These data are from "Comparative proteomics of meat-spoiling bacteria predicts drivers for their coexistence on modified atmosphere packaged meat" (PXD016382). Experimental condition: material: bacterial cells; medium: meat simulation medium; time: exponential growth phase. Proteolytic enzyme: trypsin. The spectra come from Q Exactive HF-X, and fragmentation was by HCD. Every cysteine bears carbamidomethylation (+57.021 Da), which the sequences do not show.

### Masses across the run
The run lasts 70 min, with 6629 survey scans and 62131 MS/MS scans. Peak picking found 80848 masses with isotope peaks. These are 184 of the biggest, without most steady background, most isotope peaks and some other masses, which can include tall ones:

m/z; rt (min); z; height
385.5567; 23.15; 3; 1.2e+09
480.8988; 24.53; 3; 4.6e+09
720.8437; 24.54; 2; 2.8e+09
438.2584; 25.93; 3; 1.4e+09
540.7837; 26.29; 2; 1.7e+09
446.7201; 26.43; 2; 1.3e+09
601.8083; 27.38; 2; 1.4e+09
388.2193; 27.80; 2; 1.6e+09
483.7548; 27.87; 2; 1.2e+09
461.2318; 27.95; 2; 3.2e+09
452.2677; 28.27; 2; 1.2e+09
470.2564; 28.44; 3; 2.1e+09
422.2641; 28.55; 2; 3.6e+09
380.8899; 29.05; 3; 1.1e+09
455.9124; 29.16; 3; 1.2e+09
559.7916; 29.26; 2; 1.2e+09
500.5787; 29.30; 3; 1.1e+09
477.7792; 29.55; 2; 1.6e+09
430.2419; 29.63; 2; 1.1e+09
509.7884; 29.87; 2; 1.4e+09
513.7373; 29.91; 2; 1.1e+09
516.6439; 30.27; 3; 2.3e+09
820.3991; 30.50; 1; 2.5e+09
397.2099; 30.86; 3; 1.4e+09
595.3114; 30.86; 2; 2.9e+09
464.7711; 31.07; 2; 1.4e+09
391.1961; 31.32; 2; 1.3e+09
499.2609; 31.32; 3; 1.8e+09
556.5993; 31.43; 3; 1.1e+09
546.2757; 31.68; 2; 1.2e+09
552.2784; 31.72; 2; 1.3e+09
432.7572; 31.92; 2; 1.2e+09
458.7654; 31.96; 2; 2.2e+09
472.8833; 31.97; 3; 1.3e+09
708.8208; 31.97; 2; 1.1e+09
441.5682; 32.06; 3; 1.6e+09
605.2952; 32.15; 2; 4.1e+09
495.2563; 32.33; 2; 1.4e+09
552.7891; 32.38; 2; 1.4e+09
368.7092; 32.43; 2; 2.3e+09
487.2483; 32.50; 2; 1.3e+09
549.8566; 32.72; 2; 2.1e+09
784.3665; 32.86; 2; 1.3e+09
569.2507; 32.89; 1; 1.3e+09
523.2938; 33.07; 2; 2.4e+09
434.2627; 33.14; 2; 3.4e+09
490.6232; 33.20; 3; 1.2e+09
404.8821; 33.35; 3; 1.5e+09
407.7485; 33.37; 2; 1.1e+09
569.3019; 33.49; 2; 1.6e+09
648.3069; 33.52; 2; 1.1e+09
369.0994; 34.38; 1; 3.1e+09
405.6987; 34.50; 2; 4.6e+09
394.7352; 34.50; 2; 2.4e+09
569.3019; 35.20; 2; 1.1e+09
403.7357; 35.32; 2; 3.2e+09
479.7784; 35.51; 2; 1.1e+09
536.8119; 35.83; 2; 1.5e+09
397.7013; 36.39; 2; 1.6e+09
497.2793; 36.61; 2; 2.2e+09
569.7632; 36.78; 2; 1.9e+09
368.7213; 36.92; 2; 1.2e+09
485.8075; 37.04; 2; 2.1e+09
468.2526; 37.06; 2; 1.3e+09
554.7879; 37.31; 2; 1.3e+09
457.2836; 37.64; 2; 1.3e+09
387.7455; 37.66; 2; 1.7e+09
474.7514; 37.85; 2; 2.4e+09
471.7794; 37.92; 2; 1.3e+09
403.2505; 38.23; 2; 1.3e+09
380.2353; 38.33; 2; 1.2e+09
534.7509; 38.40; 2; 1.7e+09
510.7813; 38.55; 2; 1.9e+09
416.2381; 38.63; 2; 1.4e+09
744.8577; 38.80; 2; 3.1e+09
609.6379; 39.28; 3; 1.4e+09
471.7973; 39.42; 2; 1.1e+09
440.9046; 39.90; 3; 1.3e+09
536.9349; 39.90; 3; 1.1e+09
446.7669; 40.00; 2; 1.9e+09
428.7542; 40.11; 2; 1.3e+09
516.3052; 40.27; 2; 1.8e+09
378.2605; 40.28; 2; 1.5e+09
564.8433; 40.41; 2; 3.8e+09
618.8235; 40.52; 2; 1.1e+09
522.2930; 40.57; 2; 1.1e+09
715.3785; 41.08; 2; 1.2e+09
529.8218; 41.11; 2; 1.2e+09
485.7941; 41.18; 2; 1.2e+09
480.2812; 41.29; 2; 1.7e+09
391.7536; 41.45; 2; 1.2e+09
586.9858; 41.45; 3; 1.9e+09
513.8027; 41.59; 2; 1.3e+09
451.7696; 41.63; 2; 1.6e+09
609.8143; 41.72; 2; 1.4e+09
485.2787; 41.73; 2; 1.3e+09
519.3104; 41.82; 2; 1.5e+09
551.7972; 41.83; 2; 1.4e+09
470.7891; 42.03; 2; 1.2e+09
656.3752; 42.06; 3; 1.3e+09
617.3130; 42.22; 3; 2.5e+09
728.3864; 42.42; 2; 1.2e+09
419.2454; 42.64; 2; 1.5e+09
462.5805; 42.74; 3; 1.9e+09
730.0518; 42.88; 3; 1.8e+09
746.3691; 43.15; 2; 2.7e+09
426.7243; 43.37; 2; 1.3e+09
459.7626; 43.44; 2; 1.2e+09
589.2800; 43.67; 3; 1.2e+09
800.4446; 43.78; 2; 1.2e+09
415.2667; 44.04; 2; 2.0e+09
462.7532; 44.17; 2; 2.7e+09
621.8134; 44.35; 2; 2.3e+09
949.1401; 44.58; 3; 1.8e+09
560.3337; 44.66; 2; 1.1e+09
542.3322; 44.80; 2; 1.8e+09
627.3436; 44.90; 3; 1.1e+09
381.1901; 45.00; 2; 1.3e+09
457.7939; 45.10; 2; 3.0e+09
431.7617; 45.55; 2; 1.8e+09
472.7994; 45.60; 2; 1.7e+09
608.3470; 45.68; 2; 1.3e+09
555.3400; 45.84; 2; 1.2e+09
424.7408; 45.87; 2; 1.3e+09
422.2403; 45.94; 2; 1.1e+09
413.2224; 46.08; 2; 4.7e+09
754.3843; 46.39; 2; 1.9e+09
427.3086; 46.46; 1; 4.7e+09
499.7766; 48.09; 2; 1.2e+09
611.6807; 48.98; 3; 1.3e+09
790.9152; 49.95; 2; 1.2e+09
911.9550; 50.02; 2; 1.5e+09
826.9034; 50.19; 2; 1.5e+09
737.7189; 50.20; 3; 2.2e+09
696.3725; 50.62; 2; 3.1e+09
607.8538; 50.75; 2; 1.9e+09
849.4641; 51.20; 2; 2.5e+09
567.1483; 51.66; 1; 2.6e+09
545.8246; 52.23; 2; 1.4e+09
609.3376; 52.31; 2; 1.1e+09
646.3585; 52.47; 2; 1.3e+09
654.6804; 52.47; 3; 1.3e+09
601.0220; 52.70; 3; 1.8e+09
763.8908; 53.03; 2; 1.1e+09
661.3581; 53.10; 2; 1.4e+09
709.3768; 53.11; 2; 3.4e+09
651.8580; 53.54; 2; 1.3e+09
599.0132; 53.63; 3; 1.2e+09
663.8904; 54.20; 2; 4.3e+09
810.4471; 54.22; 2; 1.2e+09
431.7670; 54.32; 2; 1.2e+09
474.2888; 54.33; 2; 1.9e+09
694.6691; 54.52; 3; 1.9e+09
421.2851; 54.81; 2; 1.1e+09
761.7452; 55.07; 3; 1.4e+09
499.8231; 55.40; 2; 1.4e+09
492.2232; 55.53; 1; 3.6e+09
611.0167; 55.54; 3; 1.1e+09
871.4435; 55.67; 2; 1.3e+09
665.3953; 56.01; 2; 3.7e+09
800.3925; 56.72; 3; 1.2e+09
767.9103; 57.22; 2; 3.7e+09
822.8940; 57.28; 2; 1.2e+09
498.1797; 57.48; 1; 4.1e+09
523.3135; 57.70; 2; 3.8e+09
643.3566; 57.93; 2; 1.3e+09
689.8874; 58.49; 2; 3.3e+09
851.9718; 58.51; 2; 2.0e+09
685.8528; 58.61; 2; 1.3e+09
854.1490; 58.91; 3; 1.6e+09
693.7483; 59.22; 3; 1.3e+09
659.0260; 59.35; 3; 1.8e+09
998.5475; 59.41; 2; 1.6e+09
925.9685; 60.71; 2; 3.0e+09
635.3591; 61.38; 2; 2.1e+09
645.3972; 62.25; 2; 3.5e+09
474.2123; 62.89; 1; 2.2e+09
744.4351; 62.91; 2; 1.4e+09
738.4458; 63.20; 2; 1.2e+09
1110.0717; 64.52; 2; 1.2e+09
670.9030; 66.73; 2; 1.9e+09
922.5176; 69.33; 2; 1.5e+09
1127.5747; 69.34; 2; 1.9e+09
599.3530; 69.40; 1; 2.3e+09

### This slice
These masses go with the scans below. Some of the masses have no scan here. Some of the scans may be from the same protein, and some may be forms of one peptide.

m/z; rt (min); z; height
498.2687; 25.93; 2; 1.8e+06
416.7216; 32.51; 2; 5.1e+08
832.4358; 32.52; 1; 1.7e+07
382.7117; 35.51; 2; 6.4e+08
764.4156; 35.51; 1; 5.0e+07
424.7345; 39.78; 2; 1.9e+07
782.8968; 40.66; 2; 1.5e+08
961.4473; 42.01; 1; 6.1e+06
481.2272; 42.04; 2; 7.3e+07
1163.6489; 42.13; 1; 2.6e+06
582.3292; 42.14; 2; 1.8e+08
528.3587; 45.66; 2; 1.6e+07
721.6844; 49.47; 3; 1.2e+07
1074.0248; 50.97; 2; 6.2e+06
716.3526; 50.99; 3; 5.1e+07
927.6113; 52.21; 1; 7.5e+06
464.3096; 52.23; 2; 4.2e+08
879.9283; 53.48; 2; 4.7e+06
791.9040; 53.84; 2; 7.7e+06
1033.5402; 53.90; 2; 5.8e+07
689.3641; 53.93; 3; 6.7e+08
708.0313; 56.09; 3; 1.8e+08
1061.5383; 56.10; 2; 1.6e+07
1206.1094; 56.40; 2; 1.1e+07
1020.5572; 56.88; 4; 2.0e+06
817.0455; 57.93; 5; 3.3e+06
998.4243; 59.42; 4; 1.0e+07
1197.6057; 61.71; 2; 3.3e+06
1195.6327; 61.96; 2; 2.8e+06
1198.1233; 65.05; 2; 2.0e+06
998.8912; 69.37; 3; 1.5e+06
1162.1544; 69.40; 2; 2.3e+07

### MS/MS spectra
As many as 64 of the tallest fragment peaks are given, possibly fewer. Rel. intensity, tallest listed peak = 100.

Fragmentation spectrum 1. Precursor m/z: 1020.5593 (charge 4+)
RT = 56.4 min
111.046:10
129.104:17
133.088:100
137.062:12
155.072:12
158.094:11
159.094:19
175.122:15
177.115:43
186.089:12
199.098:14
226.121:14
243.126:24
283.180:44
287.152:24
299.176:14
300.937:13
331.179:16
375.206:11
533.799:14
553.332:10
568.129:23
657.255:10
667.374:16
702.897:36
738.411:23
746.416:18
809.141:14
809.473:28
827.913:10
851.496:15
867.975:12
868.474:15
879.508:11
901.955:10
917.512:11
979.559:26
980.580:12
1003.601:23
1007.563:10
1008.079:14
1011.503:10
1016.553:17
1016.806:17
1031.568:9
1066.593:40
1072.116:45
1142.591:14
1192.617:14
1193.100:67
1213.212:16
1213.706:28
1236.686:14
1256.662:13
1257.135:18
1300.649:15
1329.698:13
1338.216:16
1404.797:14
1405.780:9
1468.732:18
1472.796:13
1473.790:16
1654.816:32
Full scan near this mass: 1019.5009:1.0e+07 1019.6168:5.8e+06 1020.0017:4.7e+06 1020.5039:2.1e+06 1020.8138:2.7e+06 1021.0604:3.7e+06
Fragment assignments: 1072.116: y22^2+ | 283.180: internal PGK | 1066.593: y10 | 702.897: y14^2+ | 1654.816: b15 | 809.473: y25^3+ M+1 | 1213.706: y25^2+ M+1 | 979.559: y9 | 738.411: y6 | 159.094: imm(W) | 1468.732: b14 | 746.416: y15^2+ | 1338.216: b26^2+ | 1213.212: y25^2+ | 667.374: y5 | 868.474: y18^2+ M+1 | 175.122: y1 | 851.496: y7 | 226.121: internal PAG | 1236.686: y12 | 1404.797: y14 | 533.799: y10^2+ | 809.141: y25^3+ | 299.176: b3 | 1329.698: b26-NH3^2+ | 867.975: y18^2+ | 186.089: b2 | 917.512: y19^2+ | 158.094: a2 | 827.913: b15^2+ | 553.332: y4
Putative peptide: NAIDVGSRPWGESVWPGKPVLVGSVSPAGISGALANHQIR (strong, 90%)
Protein: NAD(P)H-dependent oxidoreductase (RAK27_02740, A0AAW9JMD9)

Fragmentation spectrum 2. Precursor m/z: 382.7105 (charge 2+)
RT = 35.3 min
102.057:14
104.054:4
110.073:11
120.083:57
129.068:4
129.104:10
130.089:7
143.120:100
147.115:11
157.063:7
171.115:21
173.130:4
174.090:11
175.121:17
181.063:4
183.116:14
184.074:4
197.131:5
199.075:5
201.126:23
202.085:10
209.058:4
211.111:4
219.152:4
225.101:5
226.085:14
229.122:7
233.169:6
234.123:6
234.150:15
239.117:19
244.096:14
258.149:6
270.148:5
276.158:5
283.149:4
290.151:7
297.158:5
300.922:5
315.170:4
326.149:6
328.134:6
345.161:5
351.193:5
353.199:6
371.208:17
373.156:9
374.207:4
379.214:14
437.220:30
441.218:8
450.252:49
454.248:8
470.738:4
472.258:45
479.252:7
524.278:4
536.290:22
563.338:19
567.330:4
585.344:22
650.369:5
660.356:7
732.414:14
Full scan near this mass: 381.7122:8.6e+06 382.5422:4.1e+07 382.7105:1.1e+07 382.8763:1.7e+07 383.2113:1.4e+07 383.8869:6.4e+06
Fragment assignments: 120.083: imm(F) | 450.252: y4 | 563.338: y5 | 175.121: y1 | 379.214: y3 | 174.090: a2 | 202.085: b2 | 297.158: b3-H2O | 650.369: y6 | 315.170: b3 | 184.074: b2-H2O
Putative peptide: NSIAGFR (very strong, 99%)
Protein: Large ribosomal subunit protein uL5 (rplE, A0AAW9KBD3)

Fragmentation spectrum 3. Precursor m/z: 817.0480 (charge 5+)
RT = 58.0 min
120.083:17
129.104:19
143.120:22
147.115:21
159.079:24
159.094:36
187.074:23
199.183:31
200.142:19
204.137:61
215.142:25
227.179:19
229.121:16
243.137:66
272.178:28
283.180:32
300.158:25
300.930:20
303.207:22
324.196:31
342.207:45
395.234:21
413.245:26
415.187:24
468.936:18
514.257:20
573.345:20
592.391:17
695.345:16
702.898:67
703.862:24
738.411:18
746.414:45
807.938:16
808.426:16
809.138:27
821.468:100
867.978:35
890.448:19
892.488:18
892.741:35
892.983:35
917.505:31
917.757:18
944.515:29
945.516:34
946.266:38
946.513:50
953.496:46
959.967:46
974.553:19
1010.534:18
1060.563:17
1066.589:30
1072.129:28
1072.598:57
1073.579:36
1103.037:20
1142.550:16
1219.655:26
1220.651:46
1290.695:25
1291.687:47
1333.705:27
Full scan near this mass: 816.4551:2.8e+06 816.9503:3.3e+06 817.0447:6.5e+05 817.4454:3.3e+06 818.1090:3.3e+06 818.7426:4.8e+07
Fragment assignments: 702.898: y14^2+ | 746.414: y15^2+ | 159.094: imm(W) | 867.978: y18^2+ | 283.180: internal PGK | 917.505: y19^2+ | 1066.589: y10 | 809.138: y25^3+ | 300.158: b3 | 159.079: a2 | 415.187: b4 | 187.074: b2 | 514.257: b5 | 468.936: y14^3+ | 738.411: y6 | 592.391: internal PGKPVL
Putative peptide: N[Deamidated]AIDVGSRPWGESVWPGKPVLVGSVSPAGISGALANHQIR isolated at M+1 (strong, 90%)
Protein: NAD(P)H-dependent oxidoreductase (RAK27_02740, A0AAW9JMD9)

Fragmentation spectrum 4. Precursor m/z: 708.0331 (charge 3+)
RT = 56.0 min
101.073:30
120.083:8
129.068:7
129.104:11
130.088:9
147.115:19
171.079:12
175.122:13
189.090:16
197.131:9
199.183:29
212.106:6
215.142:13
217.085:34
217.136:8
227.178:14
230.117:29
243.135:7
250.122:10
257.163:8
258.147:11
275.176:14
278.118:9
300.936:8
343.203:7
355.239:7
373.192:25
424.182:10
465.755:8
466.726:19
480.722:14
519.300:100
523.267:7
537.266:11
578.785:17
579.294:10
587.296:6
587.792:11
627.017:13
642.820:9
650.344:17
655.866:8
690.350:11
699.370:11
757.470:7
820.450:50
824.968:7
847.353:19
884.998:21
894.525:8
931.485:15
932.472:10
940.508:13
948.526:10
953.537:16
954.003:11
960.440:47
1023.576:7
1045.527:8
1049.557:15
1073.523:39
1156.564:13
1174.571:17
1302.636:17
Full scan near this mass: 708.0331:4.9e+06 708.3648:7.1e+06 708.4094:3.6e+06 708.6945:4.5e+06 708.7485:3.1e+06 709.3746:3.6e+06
Fragment assignments: 519.300: y4 | 820.450: y7 | 960.440: b8 | 1073.523: b9 | 217.085: b2 | 101.073: imm(Q) | 199.183: internal LL-CO | 230.117: internal TQ | 373.192: internal PFQ | 847.353: b7 | 147.115: y1 | 578.785: b10-H2O^2+ | 1174.571: b10 | 650.344: y5 | 1302.636: b11 | 189.090: a2 | 931.485: y8-NH3 | 1049.557: y9 | 227.178: internal LL | 480.722: b8^2+ | 275.176: y2 | 215.142: internal LT | 1156.564: b10-H2O | 587.792: b10^2+ | 258.147: y2-NH3 | 537.266: b9^2+ | 129.104: y1-H2O | 424.182: b7^2+ | 642.820: b11-H2O^2+ | 197.131: internal LT-H2O | 130.088: y1-NH3 | 257.163: y2-H2O | 120.083: imm(F) | 1045.527: a9 | 343.203: internal LTQ | 243.135: internal EL | 212.106: internal TQ-H2O
Putative peptide: TDEESRELLTQLGMPFQK (very strong, 99%)
Protein: Large ribosomal subunit protein uL5 (rplE, A0AAW9KBD3)

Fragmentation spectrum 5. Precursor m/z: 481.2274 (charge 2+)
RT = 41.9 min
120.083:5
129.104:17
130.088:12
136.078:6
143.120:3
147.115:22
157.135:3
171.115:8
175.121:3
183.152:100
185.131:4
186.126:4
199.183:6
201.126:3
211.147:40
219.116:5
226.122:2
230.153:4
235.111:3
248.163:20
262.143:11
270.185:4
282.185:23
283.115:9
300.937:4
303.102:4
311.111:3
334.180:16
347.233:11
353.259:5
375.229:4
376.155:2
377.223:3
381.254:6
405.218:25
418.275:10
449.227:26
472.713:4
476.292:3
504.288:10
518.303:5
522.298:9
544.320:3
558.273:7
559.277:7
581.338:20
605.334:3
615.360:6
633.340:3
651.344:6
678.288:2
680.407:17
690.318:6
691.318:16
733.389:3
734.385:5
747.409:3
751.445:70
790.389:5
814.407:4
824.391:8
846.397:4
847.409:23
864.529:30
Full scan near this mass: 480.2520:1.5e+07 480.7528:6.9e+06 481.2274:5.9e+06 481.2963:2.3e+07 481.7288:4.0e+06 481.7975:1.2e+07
Fragment assignments: 449.227: precursor-CH4SO^2+ | 147.115: y1 | 129.104: y1-H2O | 130.088: y1-NH3 | 262.143: y2 | 504.288: y4-H2O | 522.298: y4 | 283.115: a2 | 136.078: imm(Y) | 651.344: y5 | 120.083: imm(F) | 472.713: precursor-NH3^2+ | 375.229: y3 | 814.407: y6 | 633.340: y5-H2O | 311.111: b2 | 376.155: b3-CH4SO
Putative peptide: M[Oxidation]YEFLDK (strong, 90%)
Protein: Large ribosomal subunit protein uL5 (rplE, A0AAW9KBD3)

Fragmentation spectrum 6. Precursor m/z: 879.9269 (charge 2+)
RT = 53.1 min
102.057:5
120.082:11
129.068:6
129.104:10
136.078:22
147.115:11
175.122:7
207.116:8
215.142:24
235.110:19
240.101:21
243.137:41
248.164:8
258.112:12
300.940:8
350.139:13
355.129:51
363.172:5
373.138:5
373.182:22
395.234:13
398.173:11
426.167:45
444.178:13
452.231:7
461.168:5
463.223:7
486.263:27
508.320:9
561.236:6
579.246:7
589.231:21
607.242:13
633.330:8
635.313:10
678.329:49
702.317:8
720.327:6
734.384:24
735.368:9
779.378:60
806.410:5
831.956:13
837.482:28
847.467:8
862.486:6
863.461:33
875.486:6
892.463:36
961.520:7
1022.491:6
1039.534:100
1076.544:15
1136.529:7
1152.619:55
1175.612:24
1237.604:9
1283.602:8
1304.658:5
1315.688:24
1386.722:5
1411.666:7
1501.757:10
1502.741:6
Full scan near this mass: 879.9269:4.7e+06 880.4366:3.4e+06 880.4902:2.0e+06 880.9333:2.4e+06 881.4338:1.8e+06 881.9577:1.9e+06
Fragment assignments: 1039.534: y8 | 779.378: y6 | 1152.619: y9 | 355.129: b3-H2O | 678.329: y5 | 426.167: b4-H2O | 892.463: y7 | 215.142: internal IT | 1315.688: y10 | 136.078: imm(Y) | 589.231: b5-H2O | 240.101: b2-H2O | 235.110: internal AY | 607.242: b5 | 350.139: internal DAY | 444.178: b4 | 258.112: b2 | 120.082: imm(F) | 1501.757: y12 | 207.116: internal AY-CO | 702.317: b6-H2O | 175.122: y1 | 452.231: y3 | 463.223: internal DAYI | 579.246: a5 | 720.327: b6 | 1386.722: y11 | 806.410: y13-H2O^2+ | 373.138: b3 | 102.057: a1
Putative peptide: EQDAYIFITPEYNR (strong, 90%)
Protein: NAD(P)H-dependent oxidoreductase (RAK27_02740, A0AAW9JMD9)

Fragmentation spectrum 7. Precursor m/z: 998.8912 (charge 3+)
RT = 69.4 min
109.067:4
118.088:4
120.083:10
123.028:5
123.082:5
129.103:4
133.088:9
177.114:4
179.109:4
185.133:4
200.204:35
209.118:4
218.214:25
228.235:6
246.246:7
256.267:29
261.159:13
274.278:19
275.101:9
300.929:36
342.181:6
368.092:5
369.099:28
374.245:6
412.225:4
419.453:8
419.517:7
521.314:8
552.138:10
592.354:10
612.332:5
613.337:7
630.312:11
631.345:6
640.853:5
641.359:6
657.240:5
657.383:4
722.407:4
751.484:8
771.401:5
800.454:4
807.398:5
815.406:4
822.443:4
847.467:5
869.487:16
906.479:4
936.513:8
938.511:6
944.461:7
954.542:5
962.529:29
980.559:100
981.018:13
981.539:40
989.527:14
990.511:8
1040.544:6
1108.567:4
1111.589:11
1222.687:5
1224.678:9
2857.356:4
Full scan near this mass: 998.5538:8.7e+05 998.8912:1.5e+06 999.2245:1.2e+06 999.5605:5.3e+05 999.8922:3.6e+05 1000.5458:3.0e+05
Fragment assignments: 869.487: b9 | 261.159: y2 | 1111.589: y10 | 592.354: y5 | 120.083: imm(F) | 1224.678: y11 | 521.314: y4 | 641.359: b14^2+ M+1 | 374.245: y3 | 1040.544: y9 | 640.853: b14^2+ | 129.103: y1-H2O | 185.133: b2 | 179.109: y3-NH3^2+
Putative peptide: AIGEDGKVVPASVGFLQTIADSFVAFINK isolated at M+1 (strong, 90%)
Protein: NAD(P)H-dependent oxidoreductase (RAK27_02740, A0AAW9JMD9)

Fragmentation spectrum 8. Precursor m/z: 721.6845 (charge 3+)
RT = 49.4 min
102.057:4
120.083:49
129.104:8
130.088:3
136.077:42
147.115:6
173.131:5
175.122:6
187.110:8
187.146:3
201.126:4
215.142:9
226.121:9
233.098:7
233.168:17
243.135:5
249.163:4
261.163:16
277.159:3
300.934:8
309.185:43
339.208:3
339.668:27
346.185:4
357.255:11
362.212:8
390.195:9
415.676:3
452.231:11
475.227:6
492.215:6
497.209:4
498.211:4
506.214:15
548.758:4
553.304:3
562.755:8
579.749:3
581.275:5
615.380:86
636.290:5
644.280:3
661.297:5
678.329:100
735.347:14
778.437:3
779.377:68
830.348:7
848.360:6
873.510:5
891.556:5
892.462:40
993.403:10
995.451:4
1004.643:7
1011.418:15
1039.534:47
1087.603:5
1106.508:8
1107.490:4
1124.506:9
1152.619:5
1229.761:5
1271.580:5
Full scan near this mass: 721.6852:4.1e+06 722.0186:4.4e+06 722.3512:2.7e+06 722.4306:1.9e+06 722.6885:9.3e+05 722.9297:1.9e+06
Relative to scan 6, the neutral mass is about 404.19 Da heavier. The peaks in common include scan 6's y1, y3, y5, y6, y7, y8 and y9. Moved by the same mass: scan 6's b4 to 848.360 (b7 here), b5 to 1011.418 (b8 here), b6 to 1124.506 (b9 here).
Fragment assignments: 678.329: y5 | 779.377: y6 | 120.083: imm(F) | 1039.534: y8 | 136.077: imm(Y) | 892.462: y7 | 339.668: y5^2+ | 233.168: internal IF-CO | 261.163: internal IF | 1011.418: b8 | 506.214: b8^2+ | 452.231: y3 | 993.403: b8-H2O | 390.195: y6^2+ | 215.142: internal IT | 1124.506: b9 | 562.755: b9^2+ | 362.212: internal FIT | 830.348: b7-H2O | 848.360: b7 | 175.122: y1 | 1152.619: y9 | 661.297: y5-NH3 | 1271.580: b10 | 581.275: y4 | 636.290: b10^2+ | 102.057: a1 | 249.163: internal YI-CO | 497.209: b8-H2O^2+ | 277.159: internal YI | 187.146: internal IT-CO | 644.280: b5-H2O | 415.676: b7-H2O^2+
Putative peptide: EM[Oxidation]KEQDAYIFITPEYNR (very strong, 99%)
Protein: NAD(P)H-dependent oxidoreductase (RAK27_02740, A0AAW9JMD9)
Probable co-eluting peptide: DVPQLVQHGLPLK (2+, m/z 722.43): 147.115: y1 | 357.255: y3 | 553.304: b5 | 891.556: y8 | 1004.643: y9 | 1087.603: b10

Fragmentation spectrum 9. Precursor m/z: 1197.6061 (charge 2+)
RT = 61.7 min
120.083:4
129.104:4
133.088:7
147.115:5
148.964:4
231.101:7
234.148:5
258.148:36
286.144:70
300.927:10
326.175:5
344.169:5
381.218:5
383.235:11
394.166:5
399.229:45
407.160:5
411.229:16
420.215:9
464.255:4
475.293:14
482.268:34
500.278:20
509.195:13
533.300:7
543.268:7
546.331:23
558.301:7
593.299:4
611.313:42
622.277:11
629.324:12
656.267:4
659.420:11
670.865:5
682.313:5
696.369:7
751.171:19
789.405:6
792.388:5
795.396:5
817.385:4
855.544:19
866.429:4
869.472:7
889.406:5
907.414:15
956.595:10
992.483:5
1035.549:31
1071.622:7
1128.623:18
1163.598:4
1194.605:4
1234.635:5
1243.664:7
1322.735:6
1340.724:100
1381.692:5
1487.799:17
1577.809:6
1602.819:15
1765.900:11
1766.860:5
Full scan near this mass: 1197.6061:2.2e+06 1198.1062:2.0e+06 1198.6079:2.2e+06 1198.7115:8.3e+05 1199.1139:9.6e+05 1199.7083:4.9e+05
Fragment assignments: 1035.549: y9 | 411.229: b4 | 383.235: a4 | 420.215: y4 | 696.369: y6 | 533.300: y5 | 558.301: b5 | 1577.809: y14 | 789.405: y14^2+ | 1234.635: y11 | 1381.692: y12 | 147.115: y1 | 234.148: y2 | 992.483: y18^2+ | 120.083: imm(F) | 1163.598: y10 | 129.104: y1-H2O | 817.385: b8
Putative peptide: [Gln->pyro-Glu]-QSLVFGDSPVM[Oxidation]AQPELYIDASK (strong, 90%)
Protein: NAD(P)H-dependent oxidoreductase (RAK27_02740, A0AAW9JMD9)

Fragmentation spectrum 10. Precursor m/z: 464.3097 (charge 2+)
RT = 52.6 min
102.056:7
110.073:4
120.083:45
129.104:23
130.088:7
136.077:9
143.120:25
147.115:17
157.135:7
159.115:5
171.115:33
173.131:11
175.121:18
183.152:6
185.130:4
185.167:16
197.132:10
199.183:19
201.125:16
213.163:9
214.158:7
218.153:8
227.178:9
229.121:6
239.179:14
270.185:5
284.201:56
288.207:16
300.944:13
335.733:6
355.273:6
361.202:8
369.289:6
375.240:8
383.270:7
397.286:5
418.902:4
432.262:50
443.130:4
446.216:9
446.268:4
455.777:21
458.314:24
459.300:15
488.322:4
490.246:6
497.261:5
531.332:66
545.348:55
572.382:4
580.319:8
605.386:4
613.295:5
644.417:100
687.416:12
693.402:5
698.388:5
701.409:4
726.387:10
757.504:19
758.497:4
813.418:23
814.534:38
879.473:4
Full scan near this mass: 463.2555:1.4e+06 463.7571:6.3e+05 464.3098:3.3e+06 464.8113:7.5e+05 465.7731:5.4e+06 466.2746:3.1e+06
Fragment assignments: 644.417: y6 | 531.332: y5 | 284.201: b3 | 432.262: y4 | 171.115: b2 | 143.120: a2 | 199.183: internal IL-CO | 757.504: y7 | 175.121: y1 | 288.207: y2 | 185.167: internal LV-CO | 201.125: internal SL | 173.131: internal SL-CO | 227.178: internal IL | 213.163: internal LV | 375.240: y3 | 383.270: internal GILV | 369.289: a4 | 397.286: b4 | 270.185: internal LVG
Putative peptide: IGILVGSLR (very strong, 99%)
Protein: NAD(P)H-dependent oxidoreductase (RAK27_02740, A0AAW9JMD9)

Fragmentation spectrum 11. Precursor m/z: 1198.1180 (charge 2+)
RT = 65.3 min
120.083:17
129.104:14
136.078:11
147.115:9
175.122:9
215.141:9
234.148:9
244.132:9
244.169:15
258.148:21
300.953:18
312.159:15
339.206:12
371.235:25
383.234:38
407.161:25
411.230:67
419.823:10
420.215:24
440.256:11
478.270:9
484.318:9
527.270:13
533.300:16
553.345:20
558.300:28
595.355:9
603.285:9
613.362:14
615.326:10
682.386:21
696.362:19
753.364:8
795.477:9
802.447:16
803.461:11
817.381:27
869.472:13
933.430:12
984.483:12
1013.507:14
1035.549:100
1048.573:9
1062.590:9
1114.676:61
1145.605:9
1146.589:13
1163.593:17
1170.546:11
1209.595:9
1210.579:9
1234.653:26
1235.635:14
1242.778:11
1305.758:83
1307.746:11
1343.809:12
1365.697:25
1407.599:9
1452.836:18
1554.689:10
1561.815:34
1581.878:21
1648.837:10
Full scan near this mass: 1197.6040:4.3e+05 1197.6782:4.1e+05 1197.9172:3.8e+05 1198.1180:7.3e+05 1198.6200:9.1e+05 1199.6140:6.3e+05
Relative to scan 9, the neutral mass is about 1.02 Da heavier. Recurring here: scan 9's y1, y2, y4, y5, y6, y9, y10 and y11.
Fragment assignments: 1035.549: y9 | 411.230: b4-NH3 | 1561.815: y14 | 558.300: b5-NH3 | 817.381: b8-NH3 | 1234.653: y11 | 407.161: internal FGDS | 1365.697: y12 | 420.215: y4 | 696.362: y6 | 1163.593: y10 | 120.083: imm(F) | 533.300: y5 | 312.159: b3-NH3 | 1013.507: b10-NH3 | 129.104: y1-H2O | 527.270: internal PVMAQ | 1146.589: y10-NH3 | 984.483: y18^2+ | 136.078: imm(Y) | 1648.837: y15 | 615.326: b6-NH3 | 1145.605: y10-H2O | 147.115: y1 | 234.148: y2
Putative peptide: QSLVFGDSPVMAQPELYIDASK (very strong, 99%)
Protein: NAD(P)H-dependent oxidoreductase (RAK27_02740, A0AAW9JMD9)

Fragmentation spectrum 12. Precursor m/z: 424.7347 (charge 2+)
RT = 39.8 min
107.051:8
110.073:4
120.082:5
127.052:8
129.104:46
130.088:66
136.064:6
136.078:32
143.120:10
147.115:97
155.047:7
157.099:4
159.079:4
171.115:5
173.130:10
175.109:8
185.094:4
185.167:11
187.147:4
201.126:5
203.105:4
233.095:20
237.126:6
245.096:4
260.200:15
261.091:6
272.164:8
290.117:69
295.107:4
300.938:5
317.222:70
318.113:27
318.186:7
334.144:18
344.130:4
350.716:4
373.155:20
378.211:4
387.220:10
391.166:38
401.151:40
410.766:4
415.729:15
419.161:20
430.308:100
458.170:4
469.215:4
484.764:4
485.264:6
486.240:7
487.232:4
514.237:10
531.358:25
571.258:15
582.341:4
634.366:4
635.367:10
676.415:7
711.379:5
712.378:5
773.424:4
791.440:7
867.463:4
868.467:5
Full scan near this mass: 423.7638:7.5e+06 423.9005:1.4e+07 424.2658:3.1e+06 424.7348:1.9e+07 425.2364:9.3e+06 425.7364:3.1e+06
Fragment assignments: 430.308: y4 | 147.115: y1 | 317.222: y3 | 290.117: a3 | 130.088: y1-NH3 | 129.104: y1-H2O | 401.151: b4-H2O | 391.166: a4 | 136.078: imm(Y) | 318.113: b3 | 531.358: y5 | 419.161: b4 | 233.095: internal N[Ammonia-loss]Y-CO | 260.200: y2 | 415.729: precursor-H2O^2+ | 571.258: b6-H2O | 143.120: internal LG-CO | 387.220: y7-H2O^2+ | 514.237: b5-H2O | 127.052: a2 | 272.164: internal TLG | 676.415: y6-H2O | 791.440: y7 | 155.047: b2 | 261.091: internal N[Ammonia-loss]Y | 171.115: internal LG | 773.424: y7-H2O
Putative peptide: GN[Ammonia-loss]YTLGIK (moderate, 75%)
Protein: Large ribosomal subunit protein uL5 (rplE, A0AAW9KBD3), if the peptide is right

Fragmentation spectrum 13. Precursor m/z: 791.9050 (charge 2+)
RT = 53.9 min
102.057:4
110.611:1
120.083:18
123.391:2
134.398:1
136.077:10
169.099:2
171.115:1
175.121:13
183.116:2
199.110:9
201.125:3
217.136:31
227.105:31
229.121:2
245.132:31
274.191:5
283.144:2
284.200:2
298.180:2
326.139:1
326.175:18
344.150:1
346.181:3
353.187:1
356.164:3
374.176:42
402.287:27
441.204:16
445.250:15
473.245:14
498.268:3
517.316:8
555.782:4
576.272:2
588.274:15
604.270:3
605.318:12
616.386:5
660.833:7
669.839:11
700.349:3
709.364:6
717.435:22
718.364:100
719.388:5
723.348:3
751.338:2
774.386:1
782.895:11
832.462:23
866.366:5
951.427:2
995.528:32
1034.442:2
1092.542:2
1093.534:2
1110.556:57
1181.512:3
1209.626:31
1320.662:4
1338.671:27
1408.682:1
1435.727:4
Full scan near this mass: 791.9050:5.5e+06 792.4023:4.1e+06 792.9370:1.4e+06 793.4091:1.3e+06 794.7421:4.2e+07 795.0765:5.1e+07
Fragment assignments: 718.364: y12^2+ | 1110.556: y9 | 374.176: b3 | 995.528: y8 | 217.136: a2 | 1209.626: y10 | 227.105: internal PE | 245.132: b2 | 402.287: y3 | 1338.671: y11 | 832.462: y7 | 717.435: y6 | 326.175: internal PEV | 120.083: imm(F) | 441.204: internal PEVD | 445.250: a4 | 588.274: b5 | 473.245: b4 | 175.121: y1 | 605.318: y10^2+ | 669.839: y11^2+ | 782.895: precursor-H2O^2+ | 136.077: imm(Y) | 199.110: internal PE-CO | 517.316: y4 | 660.833: y11-H2O^2+ | 709.364: y12-H2O^2+ | 866.366: b7 | 616.386: y5 | 274.191: y2 | 102.057: imm(E) | 555.782: y9^2+ | 1320.662: y11-H2O | 1435.727: y12 | 201.125: internal TV | 723.348: a6 | 346.181: a3 | 498.268: y8^2+ | 1181.512: b10 | 356.164: b3-H2O | 604.270: internal PEVDY | 1093.534: y9-NH3 | 751.338: b6 | 229.121: internal EV | 1092.542: y9-H2O | 183.116: internal TV-H2O | 326.139: internal EVD-H2O | 344.150: internal EVD | 1408.682: b12
Putative peptide: FPEVDYDTVDKVR (very strong, 99%)
Protein: Large ribosomal subunit protein uL5 (rplE, A0AAW9KBD3)

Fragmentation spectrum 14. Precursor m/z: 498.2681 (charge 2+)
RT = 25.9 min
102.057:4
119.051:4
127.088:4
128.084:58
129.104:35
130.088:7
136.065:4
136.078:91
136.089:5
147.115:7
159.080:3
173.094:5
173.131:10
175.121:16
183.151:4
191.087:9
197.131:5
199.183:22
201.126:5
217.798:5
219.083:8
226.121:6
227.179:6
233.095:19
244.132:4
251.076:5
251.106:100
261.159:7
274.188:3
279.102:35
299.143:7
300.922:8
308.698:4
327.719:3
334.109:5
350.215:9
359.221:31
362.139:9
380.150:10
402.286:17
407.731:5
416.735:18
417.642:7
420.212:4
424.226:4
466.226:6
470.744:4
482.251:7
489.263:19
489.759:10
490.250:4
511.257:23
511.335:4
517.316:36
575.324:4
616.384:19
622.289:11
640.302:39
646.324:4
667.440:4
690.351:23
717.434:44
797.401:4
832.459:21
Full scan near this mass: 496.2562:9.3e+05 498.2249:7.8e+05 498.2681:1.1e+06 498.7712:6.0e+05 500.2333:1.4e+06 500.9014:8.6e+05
Compared with scan 13, the neutral mass is about 587.27 Da lighter. The peaks in common include scan 13's y1, y2, y3, y4, y5, y6 and y7.
Fragment assignments: 251.106: a2 | 136.078: imm(Y) | 717.434: y6 | 517.316: y4 | 279.102: b2 | 359.221: y6^2+ | 832.459: y7 | 616.384: y5 | 489.263: precursor-H2O^2+ | 416.735: y7^2+ | 402.286: y3 | 175.121: y1 | 173.131: internal TV-CO | 380.150: b3 | 489.759: precursor-NH3^2+ | 362.139: b3-H2O | 350.215: y6-H2O^2+ | 407.731: y7-H2O^2+ | 201.126: internal TV | 244.132: internal DK | 308.698: y5^2+ | 274.188: y2
Putative peptide: YDTVDKVR (very strong, 99%)
Protein: Large ribosomal subunit protein uL5 (rplE, A0AAW9KBD3)

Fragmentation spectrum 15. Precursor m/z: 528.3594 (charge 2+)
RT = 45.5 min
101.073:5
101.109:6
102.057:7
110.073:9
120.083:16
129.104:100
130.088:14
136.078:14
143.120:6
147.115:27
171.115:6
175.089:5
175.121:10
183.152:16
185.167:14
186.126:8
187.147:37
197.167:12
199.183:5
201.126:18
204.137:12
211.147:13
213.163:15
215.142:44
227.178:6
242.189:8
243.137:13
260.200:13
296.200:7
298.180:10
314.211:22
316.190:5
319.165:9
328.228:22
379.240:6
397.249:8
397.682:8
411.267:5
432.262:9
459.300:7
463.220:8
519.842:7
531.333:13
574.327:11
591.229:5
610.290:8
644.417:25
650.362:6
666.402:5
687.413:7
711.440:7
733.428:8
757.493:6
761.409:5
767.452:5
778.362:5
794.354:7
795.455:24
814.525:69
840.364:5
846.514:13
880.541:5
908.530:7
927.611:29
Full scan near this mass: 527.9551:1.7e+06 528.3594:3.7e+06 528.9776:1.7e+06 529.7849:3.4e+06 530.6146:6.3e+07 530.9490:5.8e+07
Compared with scan 10, this peptide measures about 128.10 Da heavier. Recurring here: scan 10's y1, y4, y5 and y6.
Fragment assignments: 814.525: y8 | 927.611: y9 | 644.417: y6 | 531.333: y5 | 175.121: y1 | 432.262: y4 | 242.189: b2 | 519.842: precursor-NH3^2+ | 101.109: a1
Putative peptide: KIGILVGSLR (very strong, 99%)
Protein: NAD(P)H-dependent oxidoreductase (RAK27_02740, A0AAW9JMD9)

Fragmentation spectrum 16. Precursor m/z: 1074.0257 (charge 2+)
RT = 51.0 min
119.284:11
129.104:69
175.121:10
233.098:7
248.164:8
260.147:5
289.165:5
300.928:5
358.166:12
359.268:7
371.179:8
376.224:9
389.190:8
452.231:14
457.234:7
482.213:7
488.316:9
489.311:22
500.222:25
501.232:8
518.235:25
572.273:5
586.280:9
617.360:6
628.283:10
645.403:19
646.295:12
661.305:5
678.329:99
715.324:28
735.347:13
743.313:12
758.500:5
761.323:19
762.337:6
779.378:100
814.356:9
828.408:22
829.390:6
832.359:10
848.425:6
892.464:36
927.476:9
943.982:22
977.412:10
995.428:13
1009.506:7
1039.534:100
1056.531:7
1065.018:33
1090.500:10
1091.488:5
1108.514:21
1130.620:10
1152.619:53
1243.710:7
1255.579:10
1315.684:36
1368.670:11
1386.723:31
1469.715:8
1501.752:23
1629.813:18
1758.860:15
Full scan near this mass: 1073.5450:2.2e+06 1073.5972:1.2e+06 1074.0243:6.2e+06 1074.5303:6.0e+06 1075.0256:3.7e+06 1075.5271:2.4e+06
Relative to scan 8, this peptide measures about 15.99 Da lighter. Shared peaks include that scan's y1, y3, y5, y6, y7, y8 and y9. Moved by the same mass: scan 8's b7 to 832.359, b8 to 995.428, b9 to 1108.514, b10 to 1255.579.
Fragment assignments: 779.378: y6 | 1039.534: y8 | 678.329: y5 | 1152.619: y9 | 892.464: y7 | 1315.684: y10 | 1065.018: precursor-H2O^2+ | 1386.723: y11 | 518.235: b4 | 500.222: b4-H2O | 1501.752: y12 | 943.982: y15^2+ | 1108.514: b9 | 761.323: b6 | 1629.813: y13 | 1758.860: y14 | 452.231: y3 | 995.428: b8 | 646.295: b5 | 743.313: b6-H2O | 1368.670: b11 | 1255.579: b10 | 832.359: b7 | 1090.500: b9-H2O | 175.121: y1 | 977.412: b8-H2O | 814.356: b7-H2O | 371.179: b3-H2O | 1469.715: b12 | 389.190: b3 | 1009.506: y16^2+ | 233.098: a2 | 1091.488: b9-NH3 | 661.305: y5-NH3 | 289.165: y2 | 260.147: internal MK
Putative peptide: EMKEQDAYIFITPEYNR (very strong, 99%)
Protein: NAD(P)H-dependent oxidoreductase (RAK27_02740, A0AAW9JMD9)
Probable co-eluting peptide: AANNEM[Oxidation]QQLDQEIGVLQTK (2+, m/z 1073.54): 248.164: y2 | 376.224: y3 | 489.311: y4 | 645.403: y6 | 1130.620: y10 | 1243.710: y11

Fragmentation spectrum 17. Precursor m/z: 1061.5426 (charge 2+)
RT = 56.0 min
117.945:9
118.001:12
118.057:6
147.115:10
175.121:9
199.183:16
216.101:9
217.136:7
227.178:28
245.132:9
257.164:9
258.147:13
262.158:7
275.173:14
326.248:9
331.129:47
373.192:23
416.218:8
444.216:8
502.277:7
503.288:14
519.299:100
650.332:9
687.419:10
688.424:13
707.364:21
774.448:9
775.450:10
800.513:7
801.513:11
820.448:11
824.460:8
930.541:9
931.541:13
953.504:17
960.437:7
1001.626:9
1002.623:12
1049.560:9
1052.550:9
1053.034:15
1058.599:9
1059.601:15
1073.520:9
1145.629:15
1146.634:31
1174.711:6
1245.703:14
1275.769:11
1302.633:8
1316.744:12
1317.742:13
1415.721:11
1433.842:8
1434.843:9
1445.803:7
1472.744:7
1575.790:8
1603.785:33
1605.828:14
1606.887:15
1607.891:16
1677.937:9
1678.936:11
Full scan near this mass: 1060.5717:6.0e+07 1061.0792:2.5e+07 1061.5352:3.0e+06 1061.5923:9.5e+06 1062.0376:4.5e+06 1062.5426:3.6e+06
Same neutral mass as scan 4, in a different charge state and at about the same time. Recurring here: scan 4's b8, b9, b11, y1, y2, y4, y7 and y9.
Fragment assignments: 519.299: y4 | 1603.785: b14 | 373.192: internal PFQ | 707.364: y6 | 953.504: y16^2+ | 1053.034: precursor-NH3^2+ | 275.173: y2 | 258.147: y2-NH3 | 820.448: y7 | 1415.721: b12 | 147.115: y1 | 257.164: y2-H2O | 1049.560: y9 | 1073.520: b9 | 824.460: y14^2+ | 1575.790: a14 | 1302.633: b11 | 960.437: b8 | 1472.744: b13 | 502.277: y4-NH3
Putative peptide: TDEESRELLTQLGMPFQK (very strong, 99%)
Protein: Large ribosomal subunit protein uL5 (rplE, A0AAW9KBD3)

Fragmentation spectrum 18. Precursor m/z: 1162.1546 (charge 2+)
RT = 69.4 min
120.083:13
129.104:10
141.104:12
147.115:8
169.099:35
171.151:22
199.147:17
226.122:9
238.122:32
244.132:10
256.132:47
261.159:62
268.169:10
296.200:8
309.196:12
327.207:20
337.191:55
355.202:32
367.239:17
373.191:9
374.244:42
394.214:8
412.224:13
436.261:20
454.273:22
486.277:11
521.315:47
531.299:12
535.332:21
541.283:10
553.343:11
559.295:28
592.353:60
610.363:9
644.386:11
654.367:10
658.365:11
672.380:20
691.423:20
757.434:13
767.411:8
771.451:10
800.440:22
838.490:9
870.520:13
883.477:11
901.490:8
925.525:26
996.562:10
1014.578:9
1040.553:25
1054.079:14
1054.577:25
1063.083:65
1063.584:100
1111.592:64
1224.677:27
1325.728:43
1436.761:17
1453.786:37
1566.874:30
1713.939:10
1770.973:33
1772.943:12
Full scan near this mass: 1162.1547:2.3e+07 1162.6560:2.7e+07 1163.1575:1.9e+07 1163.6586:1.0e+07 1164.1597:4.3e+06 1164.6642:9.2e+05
Fragment assignments: 1063.584: y20^2+ M+1 | 1063.083: y20^2+ | 1111.592: y10 | 261.159: y2 | 592.353: y5 | 521.315: y4 | 256.132: internal PAS | 1325.728: y12 | 374.244: y3 | 1453.786: y13 | 169.099: internal PA | 1770.973: y16 | 355.202: internal VPAS | 238.122: internal PAS-H2O | 1566.874: y14 | 559.295: internal PASVGF | 1224.677: y11 | 925.525: y8 | 1040.553: y9 | 1054.577: y20-NH3^2+ | 454.273: b5 | 171.151: a2 | 535.332: b6-H2O | 436.261: b5-H2O | 691.423: y6 | 199.147: b2 | 367.239: b4 | 1436.761: y13-NH3 | 1054.079: y20-H2O^2+ | 757.434: b8 | 870.520: b9 | 412.224: internal PASVG | 120.083: imm(F) | 141.104: internal PA-CO | 553.343: b6 | 244.132: y2-NH3 | 1713.939: y15 | 129.104: y1-H2O | 654.367: y12-H2O^2+ | 268.169: internal VPA | 838.490: y7 | 610.363: b7 | 147.115: y1 | 296.200: b3
Putative peptide: VVPASVGFLQTIADSFVAFINK (very strong, 99%)
Protein: NAD(P)H-dependent oxidoreductase (RAK27_02740, A0AAW9JMD9)

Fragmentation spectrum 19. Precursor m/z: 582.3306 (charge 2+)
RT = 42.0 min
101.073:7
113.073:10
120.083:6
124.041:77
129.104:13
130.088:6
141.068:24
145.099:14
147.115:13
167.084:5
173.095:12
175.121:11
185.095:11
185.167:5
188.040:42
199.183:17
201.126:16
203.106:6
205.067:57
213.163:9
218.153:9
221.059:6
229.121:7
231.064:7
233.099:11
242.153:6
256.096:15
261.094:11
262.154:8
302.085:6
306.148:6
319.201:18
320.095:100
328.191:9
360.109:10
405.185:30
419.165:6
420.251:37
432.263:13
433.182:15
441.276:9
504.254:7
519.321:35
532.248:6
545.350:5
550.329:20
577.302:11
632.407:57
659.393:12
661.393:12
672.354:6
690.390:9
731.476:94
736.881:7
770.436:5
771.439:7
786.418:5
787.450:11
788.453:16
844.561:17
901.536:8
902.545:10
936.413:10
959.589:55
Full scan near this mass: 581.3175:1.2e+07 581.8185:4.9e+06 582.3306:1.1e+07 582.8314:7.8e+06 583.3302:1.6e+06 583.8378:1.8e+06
Fragment assignments: 320.095: b3 | 731.476: y7 | 205.067: b2 | 632.407: y6 | 959.589: y9 | 420.251: y4 | 519.321: y5 | 405.185: a4 | 141.068: b2-CH4SO | 550.329: precursor-CH4SO^2+ | 319.201: y3 | 844.561: y8 | 201.126: y2-NH3 | 433.182: b4 | 256.096: b3-CH4SO | 145.099: internal TA-CO | 147.115: y1 | 129.104: y1-H2O | 173.095: internal TA | 185.095: internal TT-H2O | 218.153: y2 | 328.191: internal DIV | 213.163: internal IV | 441.276: internal DIVI | 504.254: a5 | 229.121: internal DI | 302.085: b3-H2O | 203.106: internal TT | 130.088: y1-NH3 | 532.248: b5 | 185.167: internal IV-CO
Putative peptide: GM[Oxidation]DIVIVTTAK (very strong, 99%)
Protein: Large ribosomal subunit protein uL5 (rplE, A0AAW9KBD3)

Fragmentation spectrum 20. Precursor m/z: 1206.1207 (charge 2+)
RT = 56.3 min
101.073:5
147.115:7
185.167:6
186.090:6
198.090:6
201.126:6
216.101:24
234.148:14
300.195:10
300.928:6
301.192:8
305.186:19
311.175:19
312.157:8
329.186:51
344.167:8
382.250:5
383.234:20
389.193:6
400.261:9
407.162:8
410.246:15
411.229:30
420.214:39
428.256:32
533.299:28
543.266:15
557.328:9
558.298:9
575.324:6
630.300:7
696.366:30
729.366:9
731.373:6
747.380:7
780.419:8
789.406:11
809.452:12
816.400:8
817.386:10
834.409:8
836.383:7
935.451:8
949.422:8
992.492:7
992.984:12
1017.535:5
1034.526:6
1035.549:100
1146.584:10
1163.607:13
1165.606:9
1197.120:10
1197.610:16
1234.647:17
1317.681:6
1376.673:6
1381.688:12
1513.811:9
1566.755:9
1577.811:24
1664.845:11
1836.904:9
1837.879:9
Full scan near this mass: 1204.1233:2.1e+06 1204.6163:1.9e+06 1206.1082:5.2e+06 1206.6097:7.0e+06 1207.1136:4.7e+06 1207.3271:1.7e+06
Compared with scan 11, this peptide measures about 16.01 Da heavier. Shared peaks include that scan's y1, y2, y4, y5, y6, y9, y10 and y11. Shifted by that mass, divided by the ion's charge: that scan's y12 to 1381.688, y14 to 1577.811, y15 to 1664.845, y18^2+ to 992.492.
Fragment assignments: 1035.549: y9 | 329.186: b3 | 420.214: y4 | 428.256: b4 | 411.229: b4-NH3 | 696.366: y6 | 533.299: y5 | 1577.811: y14 | 216.101: b2 | 311.175: b3-H2O | 305.186: y3 | 1234.647: y11 | 410.246: b4-H2O | 543.266: internal PVM[Oxidation]AQ | 234.148: y2 | 1163.607: y10 | 809.452: y7 | 1381.688: y12 | 1664.845: y15 | 789.406: y14^2+ | 817.386: b8-NH3 | 300.195: internal SLV | 1146.584: y10-NH3 | 1836.904: y17 | 1513.811: y14-CH4SO | 558.298: b5-NH3 | 400.261: a4 | 729.366: b7-H2O | 407.162: internal FGDS | 816.400: b8-H2O | 301.192: a3 | 834.409: b8 | 344.167: internal PVM[Oxidation] | 312.157: b3-NH3 | 747.380: b7 | 992.492: y18^2+ | 147.115: y1 | 1317.681: y12-CH4SO | 575.324: b5 | 1376.673: b13 | 731.373: internal PELYID | 201.126: internal SL | 198.090: b2-H2O | 101.073: a1 | 1017.535: y9-H2O
Putative peptide: QSLVFGDSPVM[Oxidation]AQPELYIDASK (strong, 90%)
Protein: NAD(P)H-dependent oxidoreductase (RAK27_02740, A0AAW9JMD9)

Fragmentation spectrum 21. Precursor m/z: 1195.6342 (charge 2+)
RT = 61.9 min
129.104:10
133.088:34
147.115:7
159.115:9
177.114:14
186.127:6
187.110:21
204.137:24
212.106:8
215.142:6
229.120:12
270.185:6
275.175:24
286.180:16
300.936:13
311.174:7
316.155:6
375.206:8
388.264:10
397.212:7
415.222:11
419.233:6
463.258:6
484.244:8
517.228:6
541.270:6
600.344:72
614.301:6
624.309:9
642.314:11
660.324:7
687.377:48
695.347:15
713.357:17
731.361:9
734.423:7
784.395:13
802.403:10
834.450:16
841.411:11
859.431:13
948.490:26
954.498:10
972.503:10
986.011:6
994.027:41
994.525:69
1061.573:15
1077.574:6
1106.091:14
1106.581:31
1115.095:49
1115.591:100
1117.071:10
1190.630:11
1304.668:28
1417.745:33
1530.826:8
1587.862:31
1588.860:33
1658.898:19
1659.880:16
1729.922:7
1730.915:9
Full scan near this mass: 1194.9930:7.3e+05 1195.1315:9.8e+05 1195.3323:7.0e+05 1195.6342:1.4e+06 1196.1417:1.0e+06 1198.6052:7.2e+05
Fragment assignments: none made
Putative peptide: not identified

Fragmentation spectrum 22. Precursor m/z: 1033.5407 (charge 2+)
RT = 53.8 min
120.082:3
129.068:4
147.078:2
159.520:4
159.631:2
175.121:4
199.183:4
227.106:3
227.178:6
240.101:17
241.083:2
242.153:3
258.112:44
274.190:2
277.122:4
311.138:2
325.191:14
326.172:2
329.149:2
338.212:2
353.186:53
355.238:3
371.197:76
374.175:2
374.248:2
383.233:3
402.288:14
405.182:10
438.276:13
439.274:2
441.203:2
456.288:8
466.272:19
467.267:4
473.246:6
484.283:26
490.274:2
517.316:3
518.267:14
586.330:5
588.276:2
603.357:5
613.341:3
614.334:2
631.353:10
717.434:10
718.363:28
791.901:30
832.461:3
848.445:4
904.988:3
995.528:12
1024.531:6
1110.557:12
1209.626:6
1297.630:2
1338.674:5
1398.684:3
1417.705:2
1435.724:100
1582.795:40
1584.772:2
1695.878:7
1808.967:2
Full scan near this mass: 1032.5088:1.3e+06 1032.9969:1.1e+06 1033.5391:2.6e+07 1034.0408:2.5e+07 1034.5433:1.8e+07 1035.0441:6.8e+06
Against scan 13, the neutral mass is about 483.27 Da heavier. Recurring here: that scan's y6, y7, y8, y9, y10, y11, y12 and y12^2+.
Fragment assignments: 1435.724: y12 | 371.197: b3 | 353.186: b3-H2O | 258.112: b2 | 1582.795: y13 | 791.901: y13^2+ | 718.363: y12^2+ | 484.283: b4 | 466.272: b4-H2O | 240.101: b2-H2O | 402.288: y3 | 995.528: y8 | 1110.557: y9 | 717.434: y6 | 631.353: b5 | 456.288: a4 | 1695.878: y14 | 1209.626: y10 | 1024.531: precursor-H2O^2+ | 473.246: internal FPEV | 227.178: internal LI | 603.357: a5 | 1338.674: y11 | 848.445: y14^2+ | 175.121: y1 | 199.183: internal LI-CO | 904.988: y15^2+ | 832.461: y7 | 517.316: y4 | 355.238: internal QLI | 120.082: imm(F) | 242.153: internal QL | 227.106: internal PE | 613.341: b5-H2O | 241.083: b2-NH3 | 274.190: y2 | 1417.705: y12-H2O | 441.203: internal PEVD | 374.175: internal FPE | 374.248: internal LIF | 1808.967: y15
Putative peptide: EQLIFPEVDYDTVDKVR (very strong, 99%)
Protein: Large ribosomal subunit protein uL5 (rplE, A0AAW9KBD3)

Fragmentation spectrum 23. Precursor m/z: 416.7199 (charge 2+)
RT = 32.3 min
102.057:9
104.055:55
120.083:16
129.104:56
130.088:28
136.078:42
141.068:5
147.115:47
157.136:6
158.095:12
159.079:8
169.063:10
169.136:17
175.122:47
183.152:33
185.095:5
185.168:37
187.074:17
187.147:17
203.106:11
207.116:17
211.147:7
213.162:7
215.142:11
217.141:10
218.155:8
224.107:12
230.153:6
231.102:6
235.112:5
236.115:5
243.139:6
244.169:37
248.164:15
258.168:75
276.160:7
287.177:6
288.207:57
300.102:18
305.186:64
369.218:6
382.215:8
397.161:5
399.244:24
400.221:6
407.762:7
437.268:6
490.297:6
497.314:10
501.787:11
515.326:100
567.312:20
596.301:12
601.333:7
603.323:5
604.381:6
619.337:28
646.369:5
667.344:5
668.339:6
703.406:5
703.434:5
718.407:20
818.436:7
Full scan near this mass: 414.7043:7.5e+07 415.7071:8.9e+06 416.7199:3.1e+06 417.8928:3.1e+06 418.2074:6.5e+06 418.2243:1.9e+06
Fragment assignments: 515.326: y5 | 258.168: y5^2+ | 305.186: y3 | 129.104: y1-H2O | 104.055: imm(M) | 147.115: y1 | 183.152: internal PI-CO | 130.088: y1-NH3 | 300.102: b3-H2O | 187.074: b2 | 248.164: y2 | 497.314: y5-H2O | 169.063: b2-H2O | 102.057: a1 | 159.079: a2 | 211.147: internal PI | 287.177: y3-H2O | 369.218: internal PIGT | 230.153: y2-H2O | 646.369: y6 | 397.161: b4-H2O
Putative peptide: EGMPIGTK (very strong, 98%)
Protein: Large ribosomal subunit protein uL5 (rplE, A0AAW9KBD3)

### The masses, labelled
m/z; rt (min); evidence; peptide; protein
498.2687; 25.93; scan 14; YDTVDKVR; rplE
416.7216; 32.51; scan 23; EGMPIGTK; rplE
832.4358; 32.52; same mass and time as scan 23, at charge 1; EGMPIGTK; rplE
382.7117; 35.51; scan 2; NSIAGFR; rplE
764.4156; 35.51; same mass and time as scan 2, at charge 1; NSIAGFR; rplE
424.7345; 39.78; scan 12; GN[Ammonia-loss]YTLGIK (uncertain); rplE, if the peptide is right
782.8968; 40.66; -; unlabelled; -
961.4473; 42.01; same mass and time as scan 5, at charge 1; M[Oxidation]YEFLDK; rplE
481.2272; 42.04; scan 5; M[Oxidation]YEFLDK; rplE
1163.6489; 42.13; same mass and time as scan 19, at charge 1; GM[Oxidation]DIVIVTTAK; rplE
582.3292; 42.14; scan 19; GM[Oxidation]DIVIVTTAK; rplE
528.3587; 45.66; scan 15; KIGILVGSLR; NAD(P)H-dependent oxidoreductase (A0AAW9JMD9)
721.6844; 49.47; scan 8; EM[Oxidation]KEQDAYIFITPEYNR; NAD(P)H-dependent oxidoreductase (A0AAW9JMD9)
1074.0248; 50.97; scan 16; EMKEQDAYIFITPEYNR; NAD(P)H-dependent oxidoreductase (A0AAW9JMD9)
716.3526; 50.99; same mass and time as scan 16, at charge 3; EMKEQDAYIFITPEYNR; NAD(P)H-dependent oxidoreductase (A0AAW9JMD9)
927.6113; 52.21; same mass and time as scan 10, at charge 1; IGILVGSLR; NAD(P)H-dependent oxidoreductase (A0AAW9JMD9)
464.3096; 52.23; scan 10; IGILVGSLR; NAD(P)H-dependent oxidoreductase (A0AAW9JMD9)
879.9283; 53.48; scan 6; EQDAYIFITPEYNR; NAD(P)H-dependent oxidoreductase (A0AAW9JMD9)
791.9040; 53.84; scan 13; FPEVDYDTVDKVR; rplE
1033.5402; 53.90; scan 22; EQLIFPEVDYDTVDKVR; rplE
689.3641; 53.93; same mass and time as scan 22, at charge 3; EQLIFPEVDYDTVDKVR; rplE
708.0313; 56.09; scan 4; TDEESRELLTQLGMPFQK; rplE
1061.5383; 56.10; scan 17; TDEESRELLTQLGMPFQK; rplE
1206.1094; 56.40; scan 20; QSLVFGDSPVM[Oxidation]AQPELYIDASK; NAD(P)H-dependent oxidoreductase (A0AAW9JMD9)
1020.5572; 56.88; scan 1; NAIDVGSRPWGESVWPGKPVLVGSVSPAGISGALANHQIR; NAD(P)H-dependent oxidoreductase (A0AAW9JMD9)
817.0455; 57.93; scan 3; N[Deamidated]AIDVGSRPWGESVWPGKPVLVGSVSPAGISGALANHQIR isolated at M+1; NAD(P)H-dependent oxidoreductase (A0AAW9JMD9)
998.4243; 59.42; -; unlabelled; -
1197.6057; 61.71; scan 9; [Gln->pyro-Glu]-QSLVFGDSPVM[Oxidation]AQPELYIDASK; NAD(P)H-dependent oxidoreductase (A0AAW9JMD9)
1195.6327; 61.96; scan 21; unlabelled; -
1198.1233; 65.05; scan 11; QSLVFGDSPVMAQPELYIDASK; NAD(P)H-dependent oxidoreductase (A0AAW9JMD9)
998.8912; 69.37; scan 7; AIGEDGKVVPASVGFLQTIADSFVAFINK isolated at M+1; NAD(P)H-dependent oxidoreductase (A0AAW9JMD9)
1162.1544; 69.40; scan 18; VVPASVGFLQTIADSFVAFINK; NAD(P)H-dependent oxidoreductase (A0AAW9JMD9)

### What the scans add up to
- Scans 1, 3, 6, 7, 8, 9, 10, 11, 15, 16, 18 and 20: 8 peptides of NAD(P)H-dependent oxidoreductase (RAK27_02740, A0AAW9JMD9). These scans cover residues 4-13, 64-80 and 88-178 of its 181 residues.
- Scans 2, 4, 5, 13, 14, 17, 19, 22 and 23: 8 peptides of Large ribosomal subunit protein uL5 (rplE, A0AAW9KBD3). These scans cover residues 72-78, 81-88, 96-102 and 134-179 of its 179 residues. Scan 12 may belong here too.